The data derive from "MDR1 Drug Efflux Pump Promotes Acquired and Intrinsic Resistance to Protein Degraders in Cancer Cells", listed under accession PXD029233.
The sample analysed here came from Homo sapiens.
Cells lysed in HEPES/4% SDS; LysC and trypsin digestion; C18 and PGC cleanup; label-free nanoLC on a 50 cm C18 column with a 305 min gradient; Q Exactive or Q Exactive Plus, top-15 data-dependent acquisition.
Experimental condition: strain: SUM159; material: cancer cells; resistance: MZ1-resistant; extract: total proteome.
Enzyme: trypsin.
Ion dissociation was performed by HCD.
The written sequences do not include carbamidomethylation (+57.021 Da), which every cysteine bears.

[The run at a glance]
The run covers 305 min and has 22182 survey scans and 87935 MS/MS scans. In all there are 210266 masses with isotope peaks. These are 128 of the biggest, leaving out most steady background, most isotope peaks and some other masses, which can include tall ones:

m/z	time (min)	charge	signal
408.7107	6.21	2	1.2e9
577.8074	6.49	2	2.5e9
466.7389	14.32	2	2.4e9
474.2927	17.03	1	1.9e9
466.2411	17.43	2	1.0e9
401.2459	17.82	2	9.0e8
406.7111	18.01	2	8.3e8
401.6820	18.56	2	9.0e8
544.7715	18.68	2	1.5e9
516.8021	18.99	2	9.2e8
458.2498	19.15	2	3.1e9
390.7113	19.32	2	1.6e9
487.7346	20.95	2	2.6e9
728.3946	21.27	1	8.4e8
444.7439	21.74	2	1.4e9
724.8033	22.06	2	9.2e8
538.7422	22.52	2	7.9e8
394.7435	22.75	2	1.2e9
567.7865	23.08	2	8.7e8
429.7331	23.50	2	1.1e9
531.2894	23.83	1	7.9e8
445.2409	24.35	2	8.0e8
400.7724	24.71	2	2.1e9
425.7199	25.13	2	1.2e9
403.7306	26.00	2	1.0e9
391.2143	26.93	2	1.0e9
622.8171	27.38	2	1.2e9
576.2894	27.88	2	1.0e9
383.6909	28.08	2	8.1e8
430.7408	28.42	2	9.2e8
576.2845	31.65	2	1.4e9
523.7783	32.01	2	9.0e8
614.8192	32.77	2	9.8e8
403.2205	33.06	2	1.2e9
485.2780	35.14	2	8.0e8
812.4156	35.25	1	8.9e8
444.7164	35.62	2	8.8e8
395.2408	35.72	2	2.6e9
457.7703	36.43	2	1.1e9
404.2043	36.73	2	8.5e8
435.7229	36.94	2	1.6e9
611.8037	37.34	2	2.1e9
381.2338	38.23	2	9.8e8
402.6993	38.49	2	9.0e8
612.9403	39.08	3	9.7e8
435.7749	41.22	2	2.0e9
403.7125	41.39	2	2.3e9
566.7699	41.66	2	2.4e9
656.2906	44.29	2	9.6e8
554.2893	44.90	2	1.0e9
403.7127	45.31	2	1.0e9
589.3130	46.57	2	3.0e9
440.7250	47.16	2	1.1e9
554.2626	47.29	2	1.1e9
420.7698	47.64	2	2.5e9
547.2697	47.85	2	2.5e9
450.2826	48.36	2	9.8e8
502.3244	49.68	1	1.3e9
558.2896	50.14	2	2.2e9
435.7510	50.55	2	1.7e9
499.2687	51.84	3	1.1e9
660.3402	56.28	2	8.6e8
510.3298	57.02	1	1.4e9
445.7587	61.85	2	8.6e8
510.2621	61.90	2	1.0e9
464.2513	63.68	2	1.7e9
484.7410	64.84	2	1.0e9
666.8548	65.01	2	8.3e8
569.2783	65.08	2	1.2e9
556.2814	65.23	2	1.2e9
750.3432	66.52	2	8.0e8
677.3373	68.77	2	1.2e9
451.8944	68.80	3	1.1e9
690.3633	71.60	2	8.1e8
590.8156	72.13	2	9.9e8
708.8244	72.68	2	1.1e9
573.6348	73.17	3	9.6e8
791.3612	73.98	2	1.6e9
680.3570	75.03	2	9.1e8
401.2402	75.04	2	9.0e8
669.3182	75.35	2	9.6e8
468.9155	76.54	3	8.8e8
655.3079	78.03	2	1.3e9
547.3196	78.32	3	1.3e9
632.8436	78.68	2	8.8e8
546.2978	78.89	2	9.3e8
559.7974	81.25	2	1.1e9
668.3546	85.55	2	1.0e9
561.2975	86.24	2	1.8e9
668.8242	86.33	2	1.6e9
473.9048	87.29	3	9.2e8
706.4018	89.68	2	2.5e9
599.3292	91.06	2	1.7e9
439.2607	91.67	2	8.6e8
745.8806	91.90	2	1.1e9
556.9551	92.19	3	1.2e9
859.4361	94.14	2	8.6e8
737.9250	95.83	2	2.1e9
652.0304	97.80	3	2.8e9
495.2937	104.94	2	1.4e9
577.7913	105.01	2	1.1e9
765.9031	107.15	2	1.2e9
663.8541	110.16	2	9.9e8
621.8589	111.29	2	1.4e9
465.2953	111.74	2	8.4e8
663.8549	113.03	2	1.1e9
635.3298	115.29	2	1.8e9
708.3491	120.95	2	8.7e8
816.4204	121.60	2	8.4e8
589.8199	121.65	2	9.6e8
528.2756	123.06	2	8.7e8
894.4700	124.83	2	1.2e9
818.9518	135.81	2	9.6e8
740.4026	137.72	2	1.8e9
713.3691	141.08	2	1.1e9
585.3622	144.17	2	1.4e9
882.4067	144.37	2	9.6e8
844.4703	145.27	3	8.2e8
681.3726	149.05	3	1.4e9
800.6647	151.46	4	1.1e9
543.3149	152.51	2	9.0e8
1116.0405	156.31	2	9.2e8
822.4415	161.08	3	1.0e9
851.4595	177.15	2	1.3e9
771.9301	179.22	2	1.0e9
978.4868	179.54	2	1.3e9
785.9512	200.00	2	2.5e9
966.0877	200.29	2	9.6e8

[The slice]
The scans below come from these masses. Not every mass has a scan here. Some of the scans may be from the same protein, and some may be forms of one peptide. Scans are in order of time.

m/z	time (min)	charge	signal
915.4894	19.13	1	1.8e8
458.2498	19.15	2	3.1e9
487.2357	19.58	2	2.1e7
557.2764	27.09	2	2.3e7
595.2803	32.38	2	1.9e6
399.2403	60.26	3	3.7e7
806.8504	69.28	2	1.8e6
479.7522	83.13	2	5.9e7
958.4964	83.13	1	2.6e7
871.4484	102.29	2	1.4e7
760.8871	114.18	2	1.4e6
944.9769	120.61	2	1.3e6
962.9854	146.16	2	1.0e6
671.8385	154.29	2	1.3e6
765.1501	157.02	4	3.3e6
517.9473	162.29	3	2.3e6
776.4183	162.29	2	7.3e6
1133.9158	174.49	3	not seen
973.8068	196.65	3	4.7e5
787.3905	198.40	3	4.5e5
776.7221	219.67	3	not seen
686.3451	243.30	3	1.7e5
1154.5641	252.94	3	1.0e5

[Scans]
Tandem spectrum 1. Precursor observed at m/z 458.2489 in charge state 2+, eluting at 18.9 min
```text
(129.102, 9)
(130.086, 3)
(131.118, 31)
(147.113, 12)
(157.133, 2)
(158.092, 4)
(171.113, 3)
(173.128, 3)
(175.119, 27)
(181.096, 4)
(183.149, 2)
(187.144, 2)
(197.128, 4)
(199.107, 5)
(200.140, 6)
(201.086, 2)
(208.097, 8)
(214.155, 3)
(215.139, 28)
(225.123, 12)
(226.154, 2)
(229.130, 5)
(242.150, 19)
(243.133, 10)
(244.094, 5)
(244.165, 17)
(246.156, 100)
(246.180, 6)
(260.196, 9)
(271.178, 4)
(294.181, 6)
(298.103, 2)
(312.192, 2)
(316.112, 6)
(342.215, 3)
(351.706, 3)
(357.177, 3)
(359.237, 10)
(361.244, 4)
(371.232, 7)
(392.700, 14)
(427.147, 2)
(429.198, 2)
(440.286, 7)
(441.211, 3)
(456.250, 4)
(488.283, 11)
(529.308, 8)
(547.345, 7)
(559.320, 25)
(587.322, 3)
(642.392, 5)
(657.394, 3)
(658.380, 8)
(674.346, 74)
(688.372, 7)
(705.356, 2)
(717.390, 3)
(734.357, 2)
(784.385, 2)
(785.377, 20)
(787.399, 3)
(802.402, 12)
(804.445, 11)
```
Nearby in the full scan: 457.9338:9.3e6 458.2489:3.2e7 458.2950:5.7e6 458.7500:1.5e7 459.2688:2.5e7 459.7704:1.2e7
Possible identities:
1. LQDAEIAR, confident
Protein: Protein S100-A6 (S100A6, P06703)
Peak labels: y1-NH3 at 158.092, y1 at 175.119, internal-AE at 201.086, a2 at 214.155, internal-EI-CO at 215.139, b2-NH3 at 225.123, y2-NH3 at 229.130, b2 at 242.150, internal-EI at 243.133, internal-QD at 244.094, y2 at 246.156, internal-DAE-H2O at 298.103, internal-DAE at 316.112, y3-NH3 at 342.215, b3 at 357.177, y3 at 359.237, y7-H2O^2 at 392.700, internal-DAEI at 429.198, y4 at 488.283, y5 at 559.320, y6 at 674.346, y7-NH3 at 785.377, y7 at 802.402

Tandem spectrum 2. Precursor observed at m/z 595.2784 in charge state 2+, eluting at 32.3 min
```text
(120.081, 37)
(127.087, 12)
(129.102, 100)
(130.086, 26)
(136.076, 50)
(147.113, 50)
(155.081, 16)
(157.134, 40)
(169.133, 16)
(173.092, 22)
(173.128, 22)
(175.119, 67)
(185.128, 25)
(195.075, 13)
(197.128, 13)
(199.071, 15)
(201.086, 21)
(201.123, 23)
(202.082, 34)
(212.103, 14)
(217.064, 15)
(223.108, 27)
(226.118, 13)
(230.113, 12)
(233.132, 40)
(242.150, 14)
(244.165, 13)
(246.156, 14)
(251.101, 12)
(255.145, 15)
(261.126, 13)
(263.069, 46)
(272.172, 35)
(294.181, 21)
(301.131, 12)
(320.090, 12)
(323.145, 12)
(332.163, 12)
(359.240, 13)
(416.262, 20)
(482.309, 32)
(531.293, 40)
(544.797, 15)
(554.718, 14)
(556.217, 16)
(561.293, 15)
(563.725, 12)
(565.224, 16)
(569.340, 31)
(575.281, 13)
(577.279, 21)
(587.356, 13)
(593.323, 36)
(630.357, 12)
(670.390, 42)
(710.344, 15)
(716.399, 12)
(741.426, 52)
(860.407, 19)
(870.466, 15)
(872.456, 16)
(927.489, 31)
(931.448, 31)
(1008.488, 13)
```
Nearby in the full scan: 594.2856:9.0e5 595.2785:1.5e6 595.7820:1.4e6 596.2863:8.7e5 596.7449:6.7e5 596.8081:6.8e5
Possible identities:
1. M[Oxidation]DGEATSPLPR, confident
Protein: Pleckstrin homology-like domain family B member 1 (PHLDB1, Q86UU1)
Peak labels: y1 at 175.119, b2-CH4SO at 199.071, y2-NH3 at 255.145, b2 at 263.069, y2 at 272.172, b3 at 320.090, y4 at 482.309, y5 at 569.340, y6 at 670.390, y7 at 741.426, y8 at 870.466, y9 at 927.489

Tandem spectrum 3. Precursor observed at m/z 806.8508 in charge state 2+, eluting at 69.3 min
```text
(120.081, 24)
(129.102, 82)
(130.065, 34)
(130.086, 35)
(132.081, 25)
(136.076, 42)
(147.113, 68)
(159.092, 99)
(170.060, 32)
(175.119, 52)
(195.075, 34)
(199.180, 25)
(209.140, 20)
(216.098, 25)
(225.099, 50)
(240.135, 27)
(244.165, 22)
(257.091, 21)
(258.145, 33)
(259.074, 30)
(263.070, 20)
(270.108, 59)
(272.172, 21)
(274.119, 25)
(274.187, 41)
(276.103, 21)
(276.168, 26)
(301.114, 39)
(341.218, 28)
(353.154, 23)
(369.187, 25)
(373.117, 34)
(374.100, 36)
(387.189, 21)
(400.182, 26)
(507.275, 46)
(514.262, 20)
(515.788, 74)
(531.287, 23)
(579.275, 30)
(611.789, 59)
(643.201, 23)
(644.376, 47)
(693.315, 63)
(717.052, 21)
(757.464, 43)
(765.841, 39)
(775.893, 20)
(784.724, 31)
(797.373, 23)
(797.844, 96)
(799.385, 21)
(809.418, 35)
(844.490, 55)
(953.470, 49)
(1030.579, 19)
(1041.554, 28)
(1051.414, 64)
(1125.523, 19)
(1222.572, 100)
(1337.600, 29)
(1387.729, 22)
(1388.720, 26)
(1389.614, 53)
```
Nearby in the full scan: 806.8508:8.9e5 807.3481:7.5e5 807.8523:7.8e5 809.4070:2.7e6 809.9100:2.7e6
Possible identities:
1. QM[Oxidation]DPGDFINSSETR, confident
Protein: CLIP-associating protein 2 (CLASP2, O75122)
Peak labels: imm. F at 120.081, y1 at 175.119, b2-NH3 at 259.074, internal-DPG at 270.108, b2 at 276.103, y2 at 276.168, b3-H2O at 373.117, b3-NH3 at 374.100, y5 at 579.275, y11^2 at 611.789, b6-NH3 at 643.201, y6 at 693.315, prec-H2O^2 at 797.844, y8 at 953.470, y10 at 1125.523, y11 at 1222.572, y12 at 1337.600

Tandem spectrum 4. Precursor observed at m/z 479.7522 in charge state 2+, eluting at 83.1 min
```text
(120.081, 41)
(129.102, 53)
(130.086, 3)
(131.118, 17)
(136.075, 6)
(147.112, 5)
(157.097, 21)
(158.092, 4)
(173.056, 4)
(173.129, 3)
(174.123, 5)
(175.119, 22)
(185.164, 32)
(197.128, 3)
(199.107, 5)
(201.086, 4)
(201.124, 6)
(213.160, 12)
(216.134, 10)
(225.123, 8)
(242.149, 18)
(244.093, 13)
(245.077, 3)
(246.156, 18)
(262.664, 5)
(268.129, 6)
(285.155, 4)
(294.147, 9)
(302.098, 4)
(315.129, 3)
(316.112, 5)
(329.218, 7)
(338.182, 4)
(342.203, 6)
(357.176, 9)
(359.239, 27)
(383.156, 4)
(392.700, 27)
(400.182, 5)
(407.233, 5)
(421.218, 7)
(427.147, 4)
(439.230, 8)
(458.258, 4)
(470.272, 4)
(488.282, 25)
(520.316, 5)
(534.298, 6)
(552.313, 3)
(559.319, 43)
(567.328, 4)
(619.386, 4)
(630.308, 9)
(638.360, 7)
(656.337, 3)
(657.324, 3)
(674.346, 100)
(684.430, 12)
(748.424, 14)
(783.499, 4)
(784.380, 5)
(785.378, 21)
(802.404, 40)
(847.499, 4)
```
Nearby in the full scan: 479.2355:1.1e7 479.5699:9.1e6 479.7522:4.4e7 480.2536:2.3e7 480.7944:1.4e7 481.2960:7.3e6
Against scan 1, the neutral mass is about 43.01 Da heavier. Recurring here: scan 1's y1, y2, y3, y4, y5, y6 and y7. Moved by the same mass: scan 1's b2 to 285.155, b3 to 400.182.
Possible identities:
1. [Carbamyl]-LQDAEIAR, fairly confident
Protein: Protein S100-A6 (S100A6, P06703)
Peak labels: a1 at 129.102, b1 at 157.097, y1-NH3 at 158.092, y1 at 175.119, internal-AE at 201.086, internal-QD at 244.093, y2 at 246.156, b2-NH3 at 268.129, b2 at 285.155, internal-QDA at 315.129, internal-DAE at 316.112, y3 at 359.239, b3-NH3 at 383.156, y7-H2O^2 at 392.700, b3 at 400.182, y4-H2O at 470.272, y4 at 488.282, y5 at 559.319, y6-H2O at 656.337, y6-NH3 at 657.324, y6 at 674.346, b7 at 784.380, y7-NH3 at 785.378, y7 at 802.404

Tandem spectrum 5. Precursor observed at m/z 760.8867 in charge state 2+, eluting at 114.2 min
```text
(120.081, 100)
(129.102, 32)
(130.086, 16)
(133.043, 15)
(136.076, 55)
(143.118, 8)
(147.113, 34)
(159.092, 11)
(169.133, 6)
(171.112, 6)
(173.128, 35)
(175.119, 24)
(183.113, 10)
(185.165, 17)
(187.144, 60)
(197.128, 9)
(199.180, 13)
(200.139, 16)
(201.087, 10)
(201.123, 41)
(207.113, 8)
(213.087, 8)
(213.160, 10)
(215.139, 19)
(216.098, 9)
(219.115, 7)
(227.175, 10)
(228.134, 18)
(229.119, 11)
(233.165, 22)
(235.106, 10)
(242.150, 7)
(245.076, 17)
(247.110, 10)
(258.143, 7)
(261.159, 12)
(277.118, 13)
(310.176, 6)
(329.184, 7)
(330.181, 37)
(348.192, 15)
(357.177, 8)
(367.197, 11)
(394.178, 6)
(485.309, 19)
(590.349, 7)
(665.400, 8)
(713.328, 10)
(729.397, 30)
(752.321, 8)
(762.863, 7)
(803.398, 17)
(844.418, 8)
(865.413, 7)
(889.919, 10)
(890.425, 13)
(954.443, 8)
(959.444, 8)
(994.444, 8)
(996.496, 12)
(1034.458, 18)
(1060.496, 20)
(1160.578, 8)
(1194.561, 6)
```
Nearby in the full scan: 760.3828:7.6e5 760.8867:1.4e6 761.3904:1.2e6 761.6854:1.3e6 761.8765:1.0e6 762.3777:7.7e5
Possible identities:
1. ISFITDDPM[Oxidation]PLQK, confident
Protein: Myotubularin-related protein 10 (MTMR10, Q9NXD2)
Peak labels: imm. F at 120.081, y1-H2O at 129.102, y1-NH3 at 130.086, y1 at 147.113, a2 at 173.128, b2-H2O at 183.113, b2 at 201.123, y2-NH3 at 258.143, b3-H2O at 330.181, b3 at 348.192, y4 at 485.309, y6-CH4SO at 665.400, y6 at 729.397, y7 at 844.418, y8 at 959.444, y9-CH4SO at 996.496, y9 at 1060.496

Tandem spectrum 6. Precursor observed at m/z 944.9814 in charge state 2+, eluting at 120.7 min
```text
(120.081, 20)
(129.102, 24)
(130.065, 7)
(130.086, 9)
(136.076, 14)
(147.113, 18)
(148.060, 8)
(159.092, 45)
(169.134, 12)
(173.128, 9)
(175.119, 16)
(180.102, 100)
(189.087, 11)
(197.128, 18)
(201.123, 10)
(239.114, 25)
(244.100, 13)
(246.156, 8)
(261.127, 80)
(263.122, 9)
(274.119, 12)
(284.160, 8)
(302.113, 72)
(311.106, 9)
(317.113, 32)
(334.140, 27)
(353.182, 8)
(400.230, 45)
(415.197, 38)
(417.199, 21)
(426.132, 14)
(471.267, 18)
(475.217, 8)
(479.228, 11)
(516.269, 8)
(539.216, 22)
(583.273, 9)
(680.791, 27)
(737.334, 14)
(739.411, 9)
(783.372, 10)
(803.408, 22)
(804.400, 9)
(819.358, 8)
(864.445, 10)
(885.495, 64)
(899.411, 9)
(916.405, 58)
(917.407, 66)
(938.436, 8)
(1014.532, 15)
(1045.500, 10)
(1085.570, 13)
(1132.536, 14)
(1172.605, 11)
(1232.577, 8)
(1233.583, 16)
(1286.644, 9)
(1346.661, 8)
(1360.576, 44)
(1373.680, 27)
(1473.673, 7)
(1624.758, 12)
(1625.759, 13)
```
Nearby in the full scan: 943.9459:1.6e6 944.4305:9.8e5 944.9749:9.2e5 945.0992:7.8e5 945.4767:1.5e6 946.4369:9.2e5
Possible identities:
1. TSLDVSNSAEPGFLAPGAR, fairly confident
Protein: Neuron navigator 1 (NAV1, Q8NEY1)
Peak labels: imm. F at 120.081, y1 at 175.119, b2 at 189.087, y2 at 246.156, b3-H2O at 284.160, y4 at 400.230, b4 at 417.199, y5 at 471.267, b5 at 516.269, y9 at 885.495, y10 at 1014.532, y11 at 1085.570, y12 at 1172.605, y13 at 1286.644, y14 at 1373.680

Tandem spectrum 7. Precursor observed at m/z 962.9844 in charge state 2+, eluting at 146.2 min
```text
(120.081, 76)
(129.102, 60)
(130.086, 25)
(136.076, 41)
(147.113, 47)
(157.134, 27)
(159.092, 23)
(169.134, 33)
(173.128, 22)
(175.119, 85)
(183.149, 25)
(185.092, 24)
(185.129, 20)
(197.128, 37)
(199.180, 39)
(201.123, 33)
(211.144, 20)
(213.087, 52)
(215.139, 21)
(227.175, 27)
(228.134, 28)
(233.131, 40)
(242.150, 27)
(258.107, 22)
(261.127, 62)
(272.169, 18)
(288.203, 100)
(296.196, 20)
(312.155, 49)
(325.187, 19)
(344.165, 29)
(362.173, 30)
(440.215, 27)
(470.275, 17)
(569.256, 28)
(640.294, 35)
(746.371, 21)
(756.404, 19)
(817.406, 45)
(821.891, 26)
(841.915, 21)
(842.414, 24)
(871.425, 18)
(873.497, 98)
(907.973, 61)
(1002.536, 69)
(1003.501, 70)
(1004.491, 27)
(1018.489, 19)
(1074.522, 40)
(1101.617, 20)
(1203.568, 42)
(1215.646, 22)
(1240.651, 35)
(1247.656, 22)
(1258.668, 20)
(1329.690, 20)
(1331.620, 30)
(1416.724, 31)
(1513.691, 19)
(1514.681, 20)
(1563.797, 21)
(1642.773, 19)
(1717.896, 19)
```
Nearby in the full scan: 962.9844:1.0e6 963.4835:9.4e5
Possible identities:
1. M[Oxidation]LTFSNNVEPANGFLVR, confident
Protein: Neuron navigator 1 (NAV1, Q8NEY1)
Peak labels: imm. F at 120.081, y1 at 175.119, b2-CH4SO at 197.128, a2 at 233.131, b2 at 261.127, b3-H2O at 344.165, b3 at 362.173, internal-NVEP at 440.215, y8 at 873.497, y9 at 1002.536, y11 at 1215.646, y12 at 1329.690, y13 at 1416.724, y14 at 1563.797

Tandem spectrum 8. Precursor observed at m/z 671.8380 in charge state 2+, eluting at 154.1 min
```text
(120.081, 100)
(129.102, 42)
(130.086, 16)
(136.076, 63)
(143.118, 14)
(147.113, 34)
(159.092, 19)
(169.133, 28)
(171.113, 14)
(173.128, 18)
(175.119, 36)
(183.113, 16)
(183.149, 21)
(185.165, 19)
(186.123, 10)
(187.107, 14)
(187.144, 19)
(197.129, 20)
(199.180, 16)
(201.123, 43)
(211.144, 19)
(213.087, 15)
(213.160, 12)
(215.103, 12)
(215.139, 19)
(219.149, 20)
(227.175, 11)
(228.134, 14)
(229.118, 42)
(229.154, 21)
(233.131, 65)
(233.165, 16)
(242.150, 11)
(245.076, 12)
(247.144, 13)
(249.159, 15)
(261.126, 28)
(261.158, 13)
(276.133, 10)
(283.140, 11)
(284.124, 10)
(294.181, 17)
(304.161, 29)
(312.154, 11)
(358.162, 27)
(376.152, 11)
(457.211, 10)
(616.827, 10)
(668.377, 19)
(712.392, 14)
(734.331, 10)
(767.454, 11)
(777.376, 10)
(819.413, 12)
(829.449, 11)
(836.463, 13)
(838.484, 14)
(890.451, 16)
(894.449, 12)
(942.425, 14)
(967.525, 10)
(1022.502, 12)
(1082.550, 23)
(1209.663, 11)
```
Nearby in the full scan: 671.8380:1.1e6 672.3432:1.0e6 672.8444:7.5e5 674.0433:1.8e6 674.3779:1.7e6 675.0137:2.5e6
Possible identities:
1. M[Oxidation]LDEAVFQVFK, confident
Protein: Neuron navigator 1 (NAV1, Q8NEY1)
Peak labels: imm. F at 120.081, y1-H2O at 129.102, y1-NH3 at 130.086, y1 at 147.113, b2-CH4SO at 197.129, a2 at 233.131, b2 at 261.126, y2 at 294.181, b3-CH4SO at 312.154, internal-LDE at 358.162, b3 at 376.152, y5 at 668.377, y7 at 838.484, y8 at 967.525, y9 at 1082.550

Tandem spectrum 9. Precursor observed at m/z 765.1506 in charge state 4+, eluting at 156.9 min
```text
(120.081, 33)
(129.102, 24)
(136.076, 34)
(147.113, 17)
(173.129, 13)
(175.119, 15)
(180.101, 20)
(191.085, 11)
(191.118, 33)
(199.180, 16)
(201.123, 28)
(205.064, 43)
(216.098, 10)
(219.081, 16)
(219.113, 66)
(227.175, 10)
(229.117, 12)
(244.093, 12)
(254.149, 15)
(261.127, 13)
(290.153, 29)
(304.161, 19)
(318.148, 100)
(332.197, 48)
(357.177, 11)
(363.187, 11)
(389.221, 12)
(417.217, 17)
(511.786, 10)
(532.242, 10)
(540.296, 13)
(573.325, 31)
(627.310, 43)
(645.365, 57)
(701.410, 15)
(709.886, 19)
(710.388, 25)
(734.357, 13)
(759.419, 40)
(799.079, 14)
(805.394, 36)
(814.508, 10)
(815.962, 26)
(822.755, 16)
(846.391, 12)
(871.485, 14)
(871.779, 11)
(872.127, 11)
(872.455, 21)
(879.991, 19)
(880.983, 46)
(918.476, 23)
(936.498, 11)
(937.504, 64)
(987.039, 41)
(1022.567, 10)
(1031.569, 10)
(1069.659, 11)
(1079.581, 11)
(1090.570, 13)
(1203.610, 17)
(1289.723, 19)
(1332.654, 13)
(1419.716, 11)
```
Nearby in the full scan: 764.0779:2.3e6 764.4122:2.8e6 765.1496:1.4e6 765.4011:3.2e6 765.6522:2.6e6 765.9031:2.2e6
Possible identities:
1. AFLLM[Oxidation]ASQYQQPHENDVAALLKPISEK, confident
Protein: Adenylyl cyclase-associated protein 2 (CAP2, P40123)
Peak labels: imm. F at 120.081, y1-H2O at 129.102, imm. Y at 136.076, y1 at 147.113, a2 at 191.118, b2 at 219.113, b3 at 332.197, internal-DVAA at 357.177, y3 at 363.187, y5 at 573.325, y21^3 at 799.079, y7 at 814.508, y22^3 at 822.755, y23^3 at 871.779, y16^2 at 880.983, y17-NH3^2 at 936.498, y10 at 1069.659, y19^2 at 1090.570

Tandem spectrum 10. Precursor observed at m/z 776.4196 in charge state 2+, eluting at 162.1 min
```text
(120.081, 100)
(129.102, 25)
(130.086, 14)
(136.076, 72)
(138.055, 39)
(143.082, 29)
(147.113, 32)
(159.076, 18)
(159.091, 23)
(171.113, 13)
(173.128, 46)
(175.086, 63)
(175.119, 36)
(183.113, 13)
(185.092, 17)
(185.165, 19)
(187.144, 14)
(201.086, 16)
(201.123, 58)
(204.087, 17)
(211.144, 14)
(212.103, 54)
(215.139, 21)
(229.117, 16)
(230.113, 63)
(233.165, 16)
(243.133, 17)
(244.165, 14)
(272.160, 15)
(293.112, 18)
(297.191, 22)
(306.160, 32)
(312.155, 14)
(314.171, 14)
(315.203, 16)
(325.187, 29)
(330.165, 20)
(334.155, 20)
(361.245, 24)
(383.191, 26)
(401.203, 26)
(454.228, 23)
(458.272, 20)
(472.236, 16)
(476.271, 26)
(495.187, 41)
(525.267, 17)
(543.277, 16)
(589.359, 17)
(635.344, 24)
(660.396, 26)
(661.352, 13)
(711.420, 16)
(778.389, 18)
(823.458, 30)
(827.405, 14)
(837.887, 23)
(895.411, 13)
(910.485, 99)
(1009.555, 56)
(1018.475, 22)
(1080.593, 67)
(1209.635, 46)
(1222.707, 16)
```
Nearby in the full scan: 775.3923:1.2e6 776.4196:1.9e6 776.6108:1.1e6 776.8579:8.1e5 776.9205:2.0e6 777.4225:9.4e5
Possible identities:
1. AASLEAVSYAIDTLK, confident
Protein: Molybdopterin synthase catalytic subunit (MOCS2, O96007)
Peak labels: y1-H2O at 129.102, y1-NH3 at 130.086, imm. Y at 136.076, b2 at 143.082, y1 at 147.113, internal-AS at 159.076, internal-AV at 171.113, internal-SL-CO at 173.128, internal-SL-H2O at 183.113, internal-TL-CO at 187.144, internal-EA at 201.086, internal-SL at 201.123, b3-H2O at 212.103, internal-TL at 215.139, internal-ID at 229.117, b3 at 230.113, internal-LE at 243.133, internal-ASL at 272.160, internal-SLE-H2O at 312.155, internal-LEA at 314.171, b4-H2O at 325.187, internal-SLE at 330.165, y3 at 361.245, internal-ASLE at 401.203, b5-H2O at 454.228, b5 at 472.236, y4 at 476.271, b6-H2O at 525.267, b6 at 543.277, y5 at 589.359, y6 at 660.396, y7 at 823.458, y8 at 910.485, y9 at 1009.555, y10 at 1080.593, y11 at 1209.635

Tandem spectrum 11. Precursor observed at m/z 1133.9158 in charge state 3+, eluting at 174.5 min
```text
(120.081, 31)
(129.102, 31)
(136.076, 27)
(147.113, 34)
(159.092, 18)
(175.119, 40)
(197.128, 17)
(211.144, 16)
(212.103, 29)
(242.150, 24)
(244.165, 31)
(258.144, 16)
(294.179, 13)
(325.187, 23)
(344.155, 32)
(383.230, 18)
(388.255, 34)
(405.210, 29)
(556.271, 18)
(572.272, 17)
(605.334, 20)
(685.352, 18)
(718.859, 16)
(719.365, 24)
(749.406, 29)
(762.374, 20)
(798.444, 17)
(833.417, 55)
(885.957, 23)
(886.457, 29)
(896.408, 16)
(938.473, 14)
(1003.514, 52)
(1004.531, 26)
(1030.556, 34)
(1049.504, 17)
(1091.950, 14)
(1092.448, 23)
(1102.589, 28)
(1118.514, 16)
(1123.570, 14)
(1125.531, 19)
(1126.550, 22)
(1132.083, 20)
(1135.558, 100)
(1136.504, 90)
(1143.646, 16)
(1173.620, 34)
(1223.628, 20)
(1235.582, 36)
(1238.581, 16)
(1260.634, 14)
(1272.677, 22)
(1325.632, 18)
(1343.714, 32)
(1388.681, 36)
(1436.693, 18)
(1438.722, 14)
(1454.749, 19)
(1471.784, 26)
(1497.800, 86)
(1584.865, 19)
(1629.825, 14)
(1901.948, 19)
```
Possible identities:
1. ERESFLAPSSGVQPTLAMPNIAVGQNVTVTER isolated at M+1, fairly confident
Protein: Desmoglein-2 (DSG2, Q14126)
Peak labels: imm. F at 120.081, y1 at 175.119, internal-VQP at 325.187, internal-PTLA at 383.230, y3 at 405.210, internal-PSSGVQ at 556.271, b11-H2O^2 at 572.272, y5 at 605.334, y14^2 at 749.406, b6 at 762.374, b7 at 833.417, b17^2 at 885.957, b17^2 iso1 at 886.457, y9 at 1003.514, y10 at 1102.589, y11 at 1173.620, b12 at 1260.634, b13 at 1388.681, y14 at 1497.800, b18 at 1901.948

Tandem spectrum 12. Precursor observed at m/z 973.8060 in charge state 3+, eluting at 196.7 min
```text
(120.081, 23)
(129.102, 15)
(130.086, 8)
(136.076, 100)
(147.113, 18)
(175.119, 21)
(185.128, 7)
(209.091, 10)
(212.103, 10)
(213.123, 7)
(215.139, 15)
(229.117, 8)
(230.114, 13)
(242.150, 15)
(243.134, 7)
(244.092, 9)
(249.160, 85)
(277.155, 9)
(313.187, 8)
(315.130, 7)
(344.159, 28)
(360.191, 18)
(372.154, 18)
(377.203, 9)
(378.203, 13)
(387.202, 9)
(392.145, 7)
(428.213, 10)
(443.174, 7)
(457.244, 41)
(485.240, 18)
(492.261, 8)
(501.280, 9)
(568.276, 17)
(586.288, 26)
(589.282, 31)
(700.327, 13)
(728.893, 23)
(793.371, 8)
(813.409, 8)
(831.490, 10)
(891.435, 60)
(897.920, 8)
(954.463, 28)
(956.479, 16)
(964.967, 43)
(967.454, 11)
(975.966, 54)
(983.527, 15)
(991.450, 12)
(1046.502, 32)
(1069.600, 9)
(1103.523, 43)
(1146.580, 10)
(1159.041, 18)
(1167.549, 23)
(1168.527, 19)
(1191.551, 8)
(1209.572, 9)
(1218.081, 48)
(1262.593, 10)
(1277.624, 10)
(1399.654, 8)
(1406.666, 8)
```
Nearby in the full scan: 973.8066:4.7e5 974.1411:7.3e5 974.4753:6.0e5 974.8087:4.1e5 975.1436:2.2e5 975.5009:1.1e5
Possible identities:
1. [Gln->pyro-Glu]-QPYITQNYFPVGTVVEYECRPGYR, fairly confident
Protein: Complement decay-accelerating factor (CD55, P08174)
Peak labels: imm. F at 120.081, imm. Y at 136.076, y1 at 175.119, b2 at 209.091, internal-TQ-H2O at 212.103, internal-IT at 215.139, internal-VE at 229.117, internal-TQ at 230.114, internal-YI-CO at 249.160, internal-YI at 277.155, a3 at 344.159, internal-YIT-H2O at 360.191, b3 at 372.154, internal-YIT at 378.203, a4 at 457.244, b4 at 485.240, y4 at 492.261, b5-H2O at 568.276, b5 at 586.288, y13^2 at 793.371, y15^2 at 891.435, y16^2 at 964.967, b8 at 991.450, y17^2 at 1046.502, y18^2 at 1103.523, y19-NH3^2 at 1159.041, y19^2 at 1167.549, y20-NH3^2 at 1209.572, y20^2 at 1218.081

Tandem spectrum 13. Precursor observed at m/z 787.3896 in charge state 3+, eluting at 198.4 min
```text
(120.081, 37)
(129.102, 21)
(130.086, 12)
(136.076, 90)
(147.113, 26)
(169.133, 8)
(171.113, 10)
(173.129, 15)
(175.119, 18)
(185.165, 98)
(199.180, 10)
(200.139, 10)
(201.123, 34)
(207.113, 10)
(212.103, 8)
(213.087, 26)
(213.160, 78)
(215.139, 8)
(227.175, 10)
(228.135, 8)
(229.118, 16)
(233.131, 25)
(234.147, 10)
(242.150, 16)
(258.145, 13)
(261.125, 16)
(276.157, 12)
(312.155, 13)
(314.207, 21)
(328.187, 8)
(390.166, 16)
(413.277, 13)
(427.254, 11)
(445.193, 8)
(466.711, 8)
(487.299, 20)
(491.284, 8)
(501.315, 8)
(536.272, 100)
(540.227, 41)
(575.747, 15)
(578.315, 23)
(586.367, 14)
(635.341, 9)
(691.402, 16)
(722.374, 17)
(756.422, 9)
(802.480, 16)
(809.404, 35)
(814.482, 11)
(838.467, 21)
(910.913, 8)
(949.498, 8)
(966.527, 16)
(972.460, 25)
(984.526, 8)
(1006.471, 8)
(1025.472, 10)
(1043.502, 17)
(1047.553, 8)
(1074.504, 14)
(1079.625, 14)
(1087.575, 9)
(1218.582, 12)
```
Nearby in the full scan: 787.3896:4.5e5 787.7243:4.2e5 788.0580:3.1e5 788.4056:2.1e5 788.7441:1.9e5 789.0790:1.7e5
Possible identities:
1. VAM[Oxidation]QDATAQM[Oxidation]AMLQFISSGLSK, leaning
2. VAM[Oxidation]QDATAQMAM[Oxidation]LQFISSGLSK, doubtful
The doubt is over which residue is modified.
Protein: Aconitate hydratase, mitochondrial (ACO2, Q99798)
Peak labels (top candidate): imm. F at 120.081, y1-H2O at 129.102, y1-NH3 at 130.086, y1 at 147.113, b2 at 171.113, y2 at 234.147, y5 at 491.284, y6 at 578.315, y7 at 691.402, y8 at 838.467, y9-NH3 at 949.498, y9 at 966.527

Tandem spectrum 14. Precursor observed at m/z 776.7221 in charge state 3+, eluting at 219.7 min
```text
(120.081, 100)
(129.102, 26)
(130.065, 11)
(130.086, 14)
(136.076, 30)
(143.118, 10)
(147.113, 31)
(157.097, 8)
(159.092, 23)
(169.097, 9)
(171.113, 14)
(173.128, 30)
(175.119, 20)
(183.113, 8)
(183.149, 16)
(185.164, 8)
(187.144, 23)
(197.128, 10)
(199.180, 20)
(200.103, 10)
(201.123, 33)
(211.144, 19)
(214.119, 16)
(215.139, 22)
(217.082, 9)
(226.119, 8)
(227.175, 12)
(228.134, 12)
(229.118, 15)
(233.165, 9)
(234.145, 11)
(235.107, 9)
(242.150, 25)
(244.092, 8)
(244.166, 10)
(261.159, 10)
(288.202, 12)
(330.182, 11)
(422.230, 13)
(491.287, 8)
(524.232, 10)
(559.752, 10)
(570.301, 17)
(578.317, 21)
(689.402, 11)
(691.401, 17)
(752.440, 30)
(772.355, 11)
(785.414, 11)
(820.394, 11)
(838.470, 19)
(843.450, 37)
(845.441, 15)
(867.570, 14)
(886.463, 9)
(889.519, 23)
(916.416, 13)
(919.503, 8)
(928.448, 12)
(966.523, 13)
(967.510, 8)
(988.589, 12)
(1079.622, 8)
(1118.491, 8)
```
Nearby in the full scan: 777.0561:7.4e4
Possible identities:
1. VAMQDATAQMAMLQFISSGLSK, confident
Protein: Aconitate hydratase, mitochondrial (ACO2, Q99798)
Peak labels: imm. F at 120.081, y1-H2O at 129.102, y1-NH3 at 130.086, a2 at 143.118, y1 at 147.113, b2 at 171.113, y2 at 234.145, y5 at 491.287, y6 at 578.317, y7 at 691.401, y8 at 838.470, b9 at 916.416, y9 at 966.523, y10 at 1079.622, b11 at 1118.491

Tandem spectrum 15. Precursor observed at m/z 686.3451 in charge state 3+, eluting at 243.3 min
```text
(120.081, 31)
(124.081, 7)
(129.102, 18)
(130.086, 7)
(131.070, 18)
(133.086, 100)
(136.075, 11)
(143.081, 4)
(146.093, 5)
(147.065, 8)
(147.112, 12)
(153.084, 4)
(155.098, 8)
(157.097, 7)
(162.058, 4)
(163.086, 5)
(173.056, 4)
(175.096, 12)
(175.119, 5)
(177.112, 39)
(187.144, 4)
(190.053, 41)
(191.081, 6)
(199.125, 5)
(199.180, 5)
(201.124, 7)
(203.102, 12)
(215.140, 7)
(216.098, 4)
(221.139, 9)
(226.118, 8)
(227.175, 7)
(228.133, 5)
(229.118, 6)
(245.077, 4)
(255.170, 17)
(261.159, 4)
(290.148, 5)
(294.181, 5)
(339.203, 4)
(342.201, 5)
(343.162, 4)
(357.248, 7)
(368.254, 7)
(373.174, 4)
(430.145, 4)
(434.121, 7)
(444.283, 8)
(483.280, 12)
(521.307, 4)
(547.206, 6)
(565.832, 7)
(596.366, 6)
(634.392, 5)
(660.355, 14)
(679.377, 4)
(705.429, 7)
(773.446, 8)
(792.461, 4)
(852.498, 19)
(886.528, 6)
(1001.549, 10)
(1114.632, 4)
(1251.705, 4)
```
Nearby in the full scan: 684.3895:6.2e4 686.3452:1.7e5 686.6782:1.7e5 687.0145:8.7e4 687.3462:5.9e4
Possible identities:
1. [Acetyl]-M[Oxidation]EDLCVANTLFALNLFK, confident
Protein: Plasminogen activator inhibitor 2 (SERPINB2, P05120)
Peak labels: imm. F at 120.081, y1-H2O at 129.102, y1-NH3 at 130.086, y1 at 147.112, a1 at 162.058, b1 at 190.053, y4^2 at 261.159, y2 at 294.181, b3 at 434.121, y4 at 521.307, b4 at 547.206, y5 at 634.392, y6 at 705.429, y7 at 852.498, y11 at 1251.705

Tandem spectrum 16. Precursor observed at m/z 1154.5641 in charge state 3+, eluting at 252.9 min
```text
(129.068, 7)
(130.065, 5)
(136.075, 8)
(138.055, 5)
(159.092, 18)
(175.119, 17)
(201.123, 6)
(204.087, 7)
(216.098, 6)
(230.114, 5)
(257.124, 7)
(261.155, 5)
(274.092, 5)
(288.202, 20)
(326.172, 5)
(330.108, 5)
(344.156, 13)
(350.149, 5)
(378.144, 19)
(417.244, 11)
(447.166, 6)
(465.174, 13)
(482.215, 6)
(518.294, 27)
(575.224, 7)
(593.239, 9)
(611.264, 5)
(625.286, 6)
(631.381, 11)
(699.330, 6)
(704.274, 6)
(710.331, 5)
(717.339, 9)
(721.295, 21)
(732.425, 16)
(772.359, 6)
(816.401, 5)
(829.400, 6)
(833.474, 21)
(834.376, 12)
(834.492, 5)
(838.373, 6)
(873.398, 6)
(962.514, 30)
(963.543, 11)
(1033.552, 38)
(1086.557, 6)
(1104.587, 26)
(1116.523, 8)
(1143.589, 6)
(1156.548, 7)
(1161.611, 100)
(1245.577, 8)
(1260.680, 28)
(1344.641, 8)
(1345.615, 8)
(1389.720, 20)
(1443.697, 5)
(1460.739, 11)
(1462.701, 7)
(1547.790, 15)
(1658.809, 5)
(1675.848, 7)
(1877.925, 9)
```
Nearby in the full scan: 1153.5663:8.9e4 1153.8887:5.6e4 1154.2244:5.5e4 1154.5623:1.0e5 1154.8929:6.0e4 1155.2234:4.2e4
Possible identities: not identified

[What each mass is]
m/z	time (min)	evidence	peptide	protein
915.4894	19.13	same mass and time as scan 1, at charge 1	LQDAEIAR	S100A6
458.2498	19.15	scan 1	LQDAEIAR	S100A6
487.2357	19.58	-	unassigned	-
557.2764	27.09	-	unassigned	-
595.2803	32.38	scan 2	M[Oxidation]DGEATSPLPR	PHLDB1
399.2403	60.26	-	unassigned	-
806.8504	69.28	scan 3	QM[Oxidation]DPGDFINSSETR	CLASP2
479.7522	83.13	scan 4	[Carbamyl]-LQDAEIAR	S100A6
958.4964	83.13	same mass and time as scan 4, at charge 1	[Carbamyl]-LQDAEIAR	S100A6
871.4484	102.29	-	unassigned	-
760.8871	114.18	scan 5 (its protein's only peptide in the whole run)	ISFITDDPM[Oxidation]PLQK	MTMR10 (rests on one peptide)
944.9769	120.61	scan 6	TSLDVSNSAEPGFLAPGAR	NAV1
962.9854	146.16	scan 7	M[Oxidation]LTFSNNVEPANGFLVR	NAV1
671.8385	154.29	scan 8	M[Oxidation]LDEAVFQVFK	NAV1
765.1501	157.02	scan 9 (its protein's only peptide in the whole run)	AFLLM[Oxidation]ASQYQQPHENDVAALLKPISEK	CAP2 (rests on one peptide)
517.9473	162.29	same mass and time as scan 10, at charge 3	AASLEAVSYAIDTLK	MOCS2
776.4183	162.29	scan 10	AASLEAVSYAIDTLK	MOCS2
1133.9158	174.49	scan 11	ERESFLAPSSGVQPTLAMPNIAVGQNVTVTER isolated at M+1	DSG2
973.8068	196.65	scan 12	[Gln->pyro-Glu]-QPYITQNYFPVGTVVEYECRPGYR	CD55
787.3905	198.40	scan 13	VAM[Oxidation]QDATAQM[Oxidation]AMLQFISSGLSK (site uncertain)	ACO2
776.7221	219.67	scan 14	VAMQDATAQMAMLQFISSGLSK	ACO2
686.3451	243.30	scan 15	[Acetyl]-M[Oxidation]EDLCVANTLFALNLFK	SERPINB2
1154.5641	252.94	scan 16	unassigned	-

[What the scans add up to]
- Scans 6, 7 and 8: 3 peptides of Neuron navigator 1 (NAV1, Q8NEY1). These scans cover residues 647-665, 1457-1467 and 1676-1692 of its 1877 residues.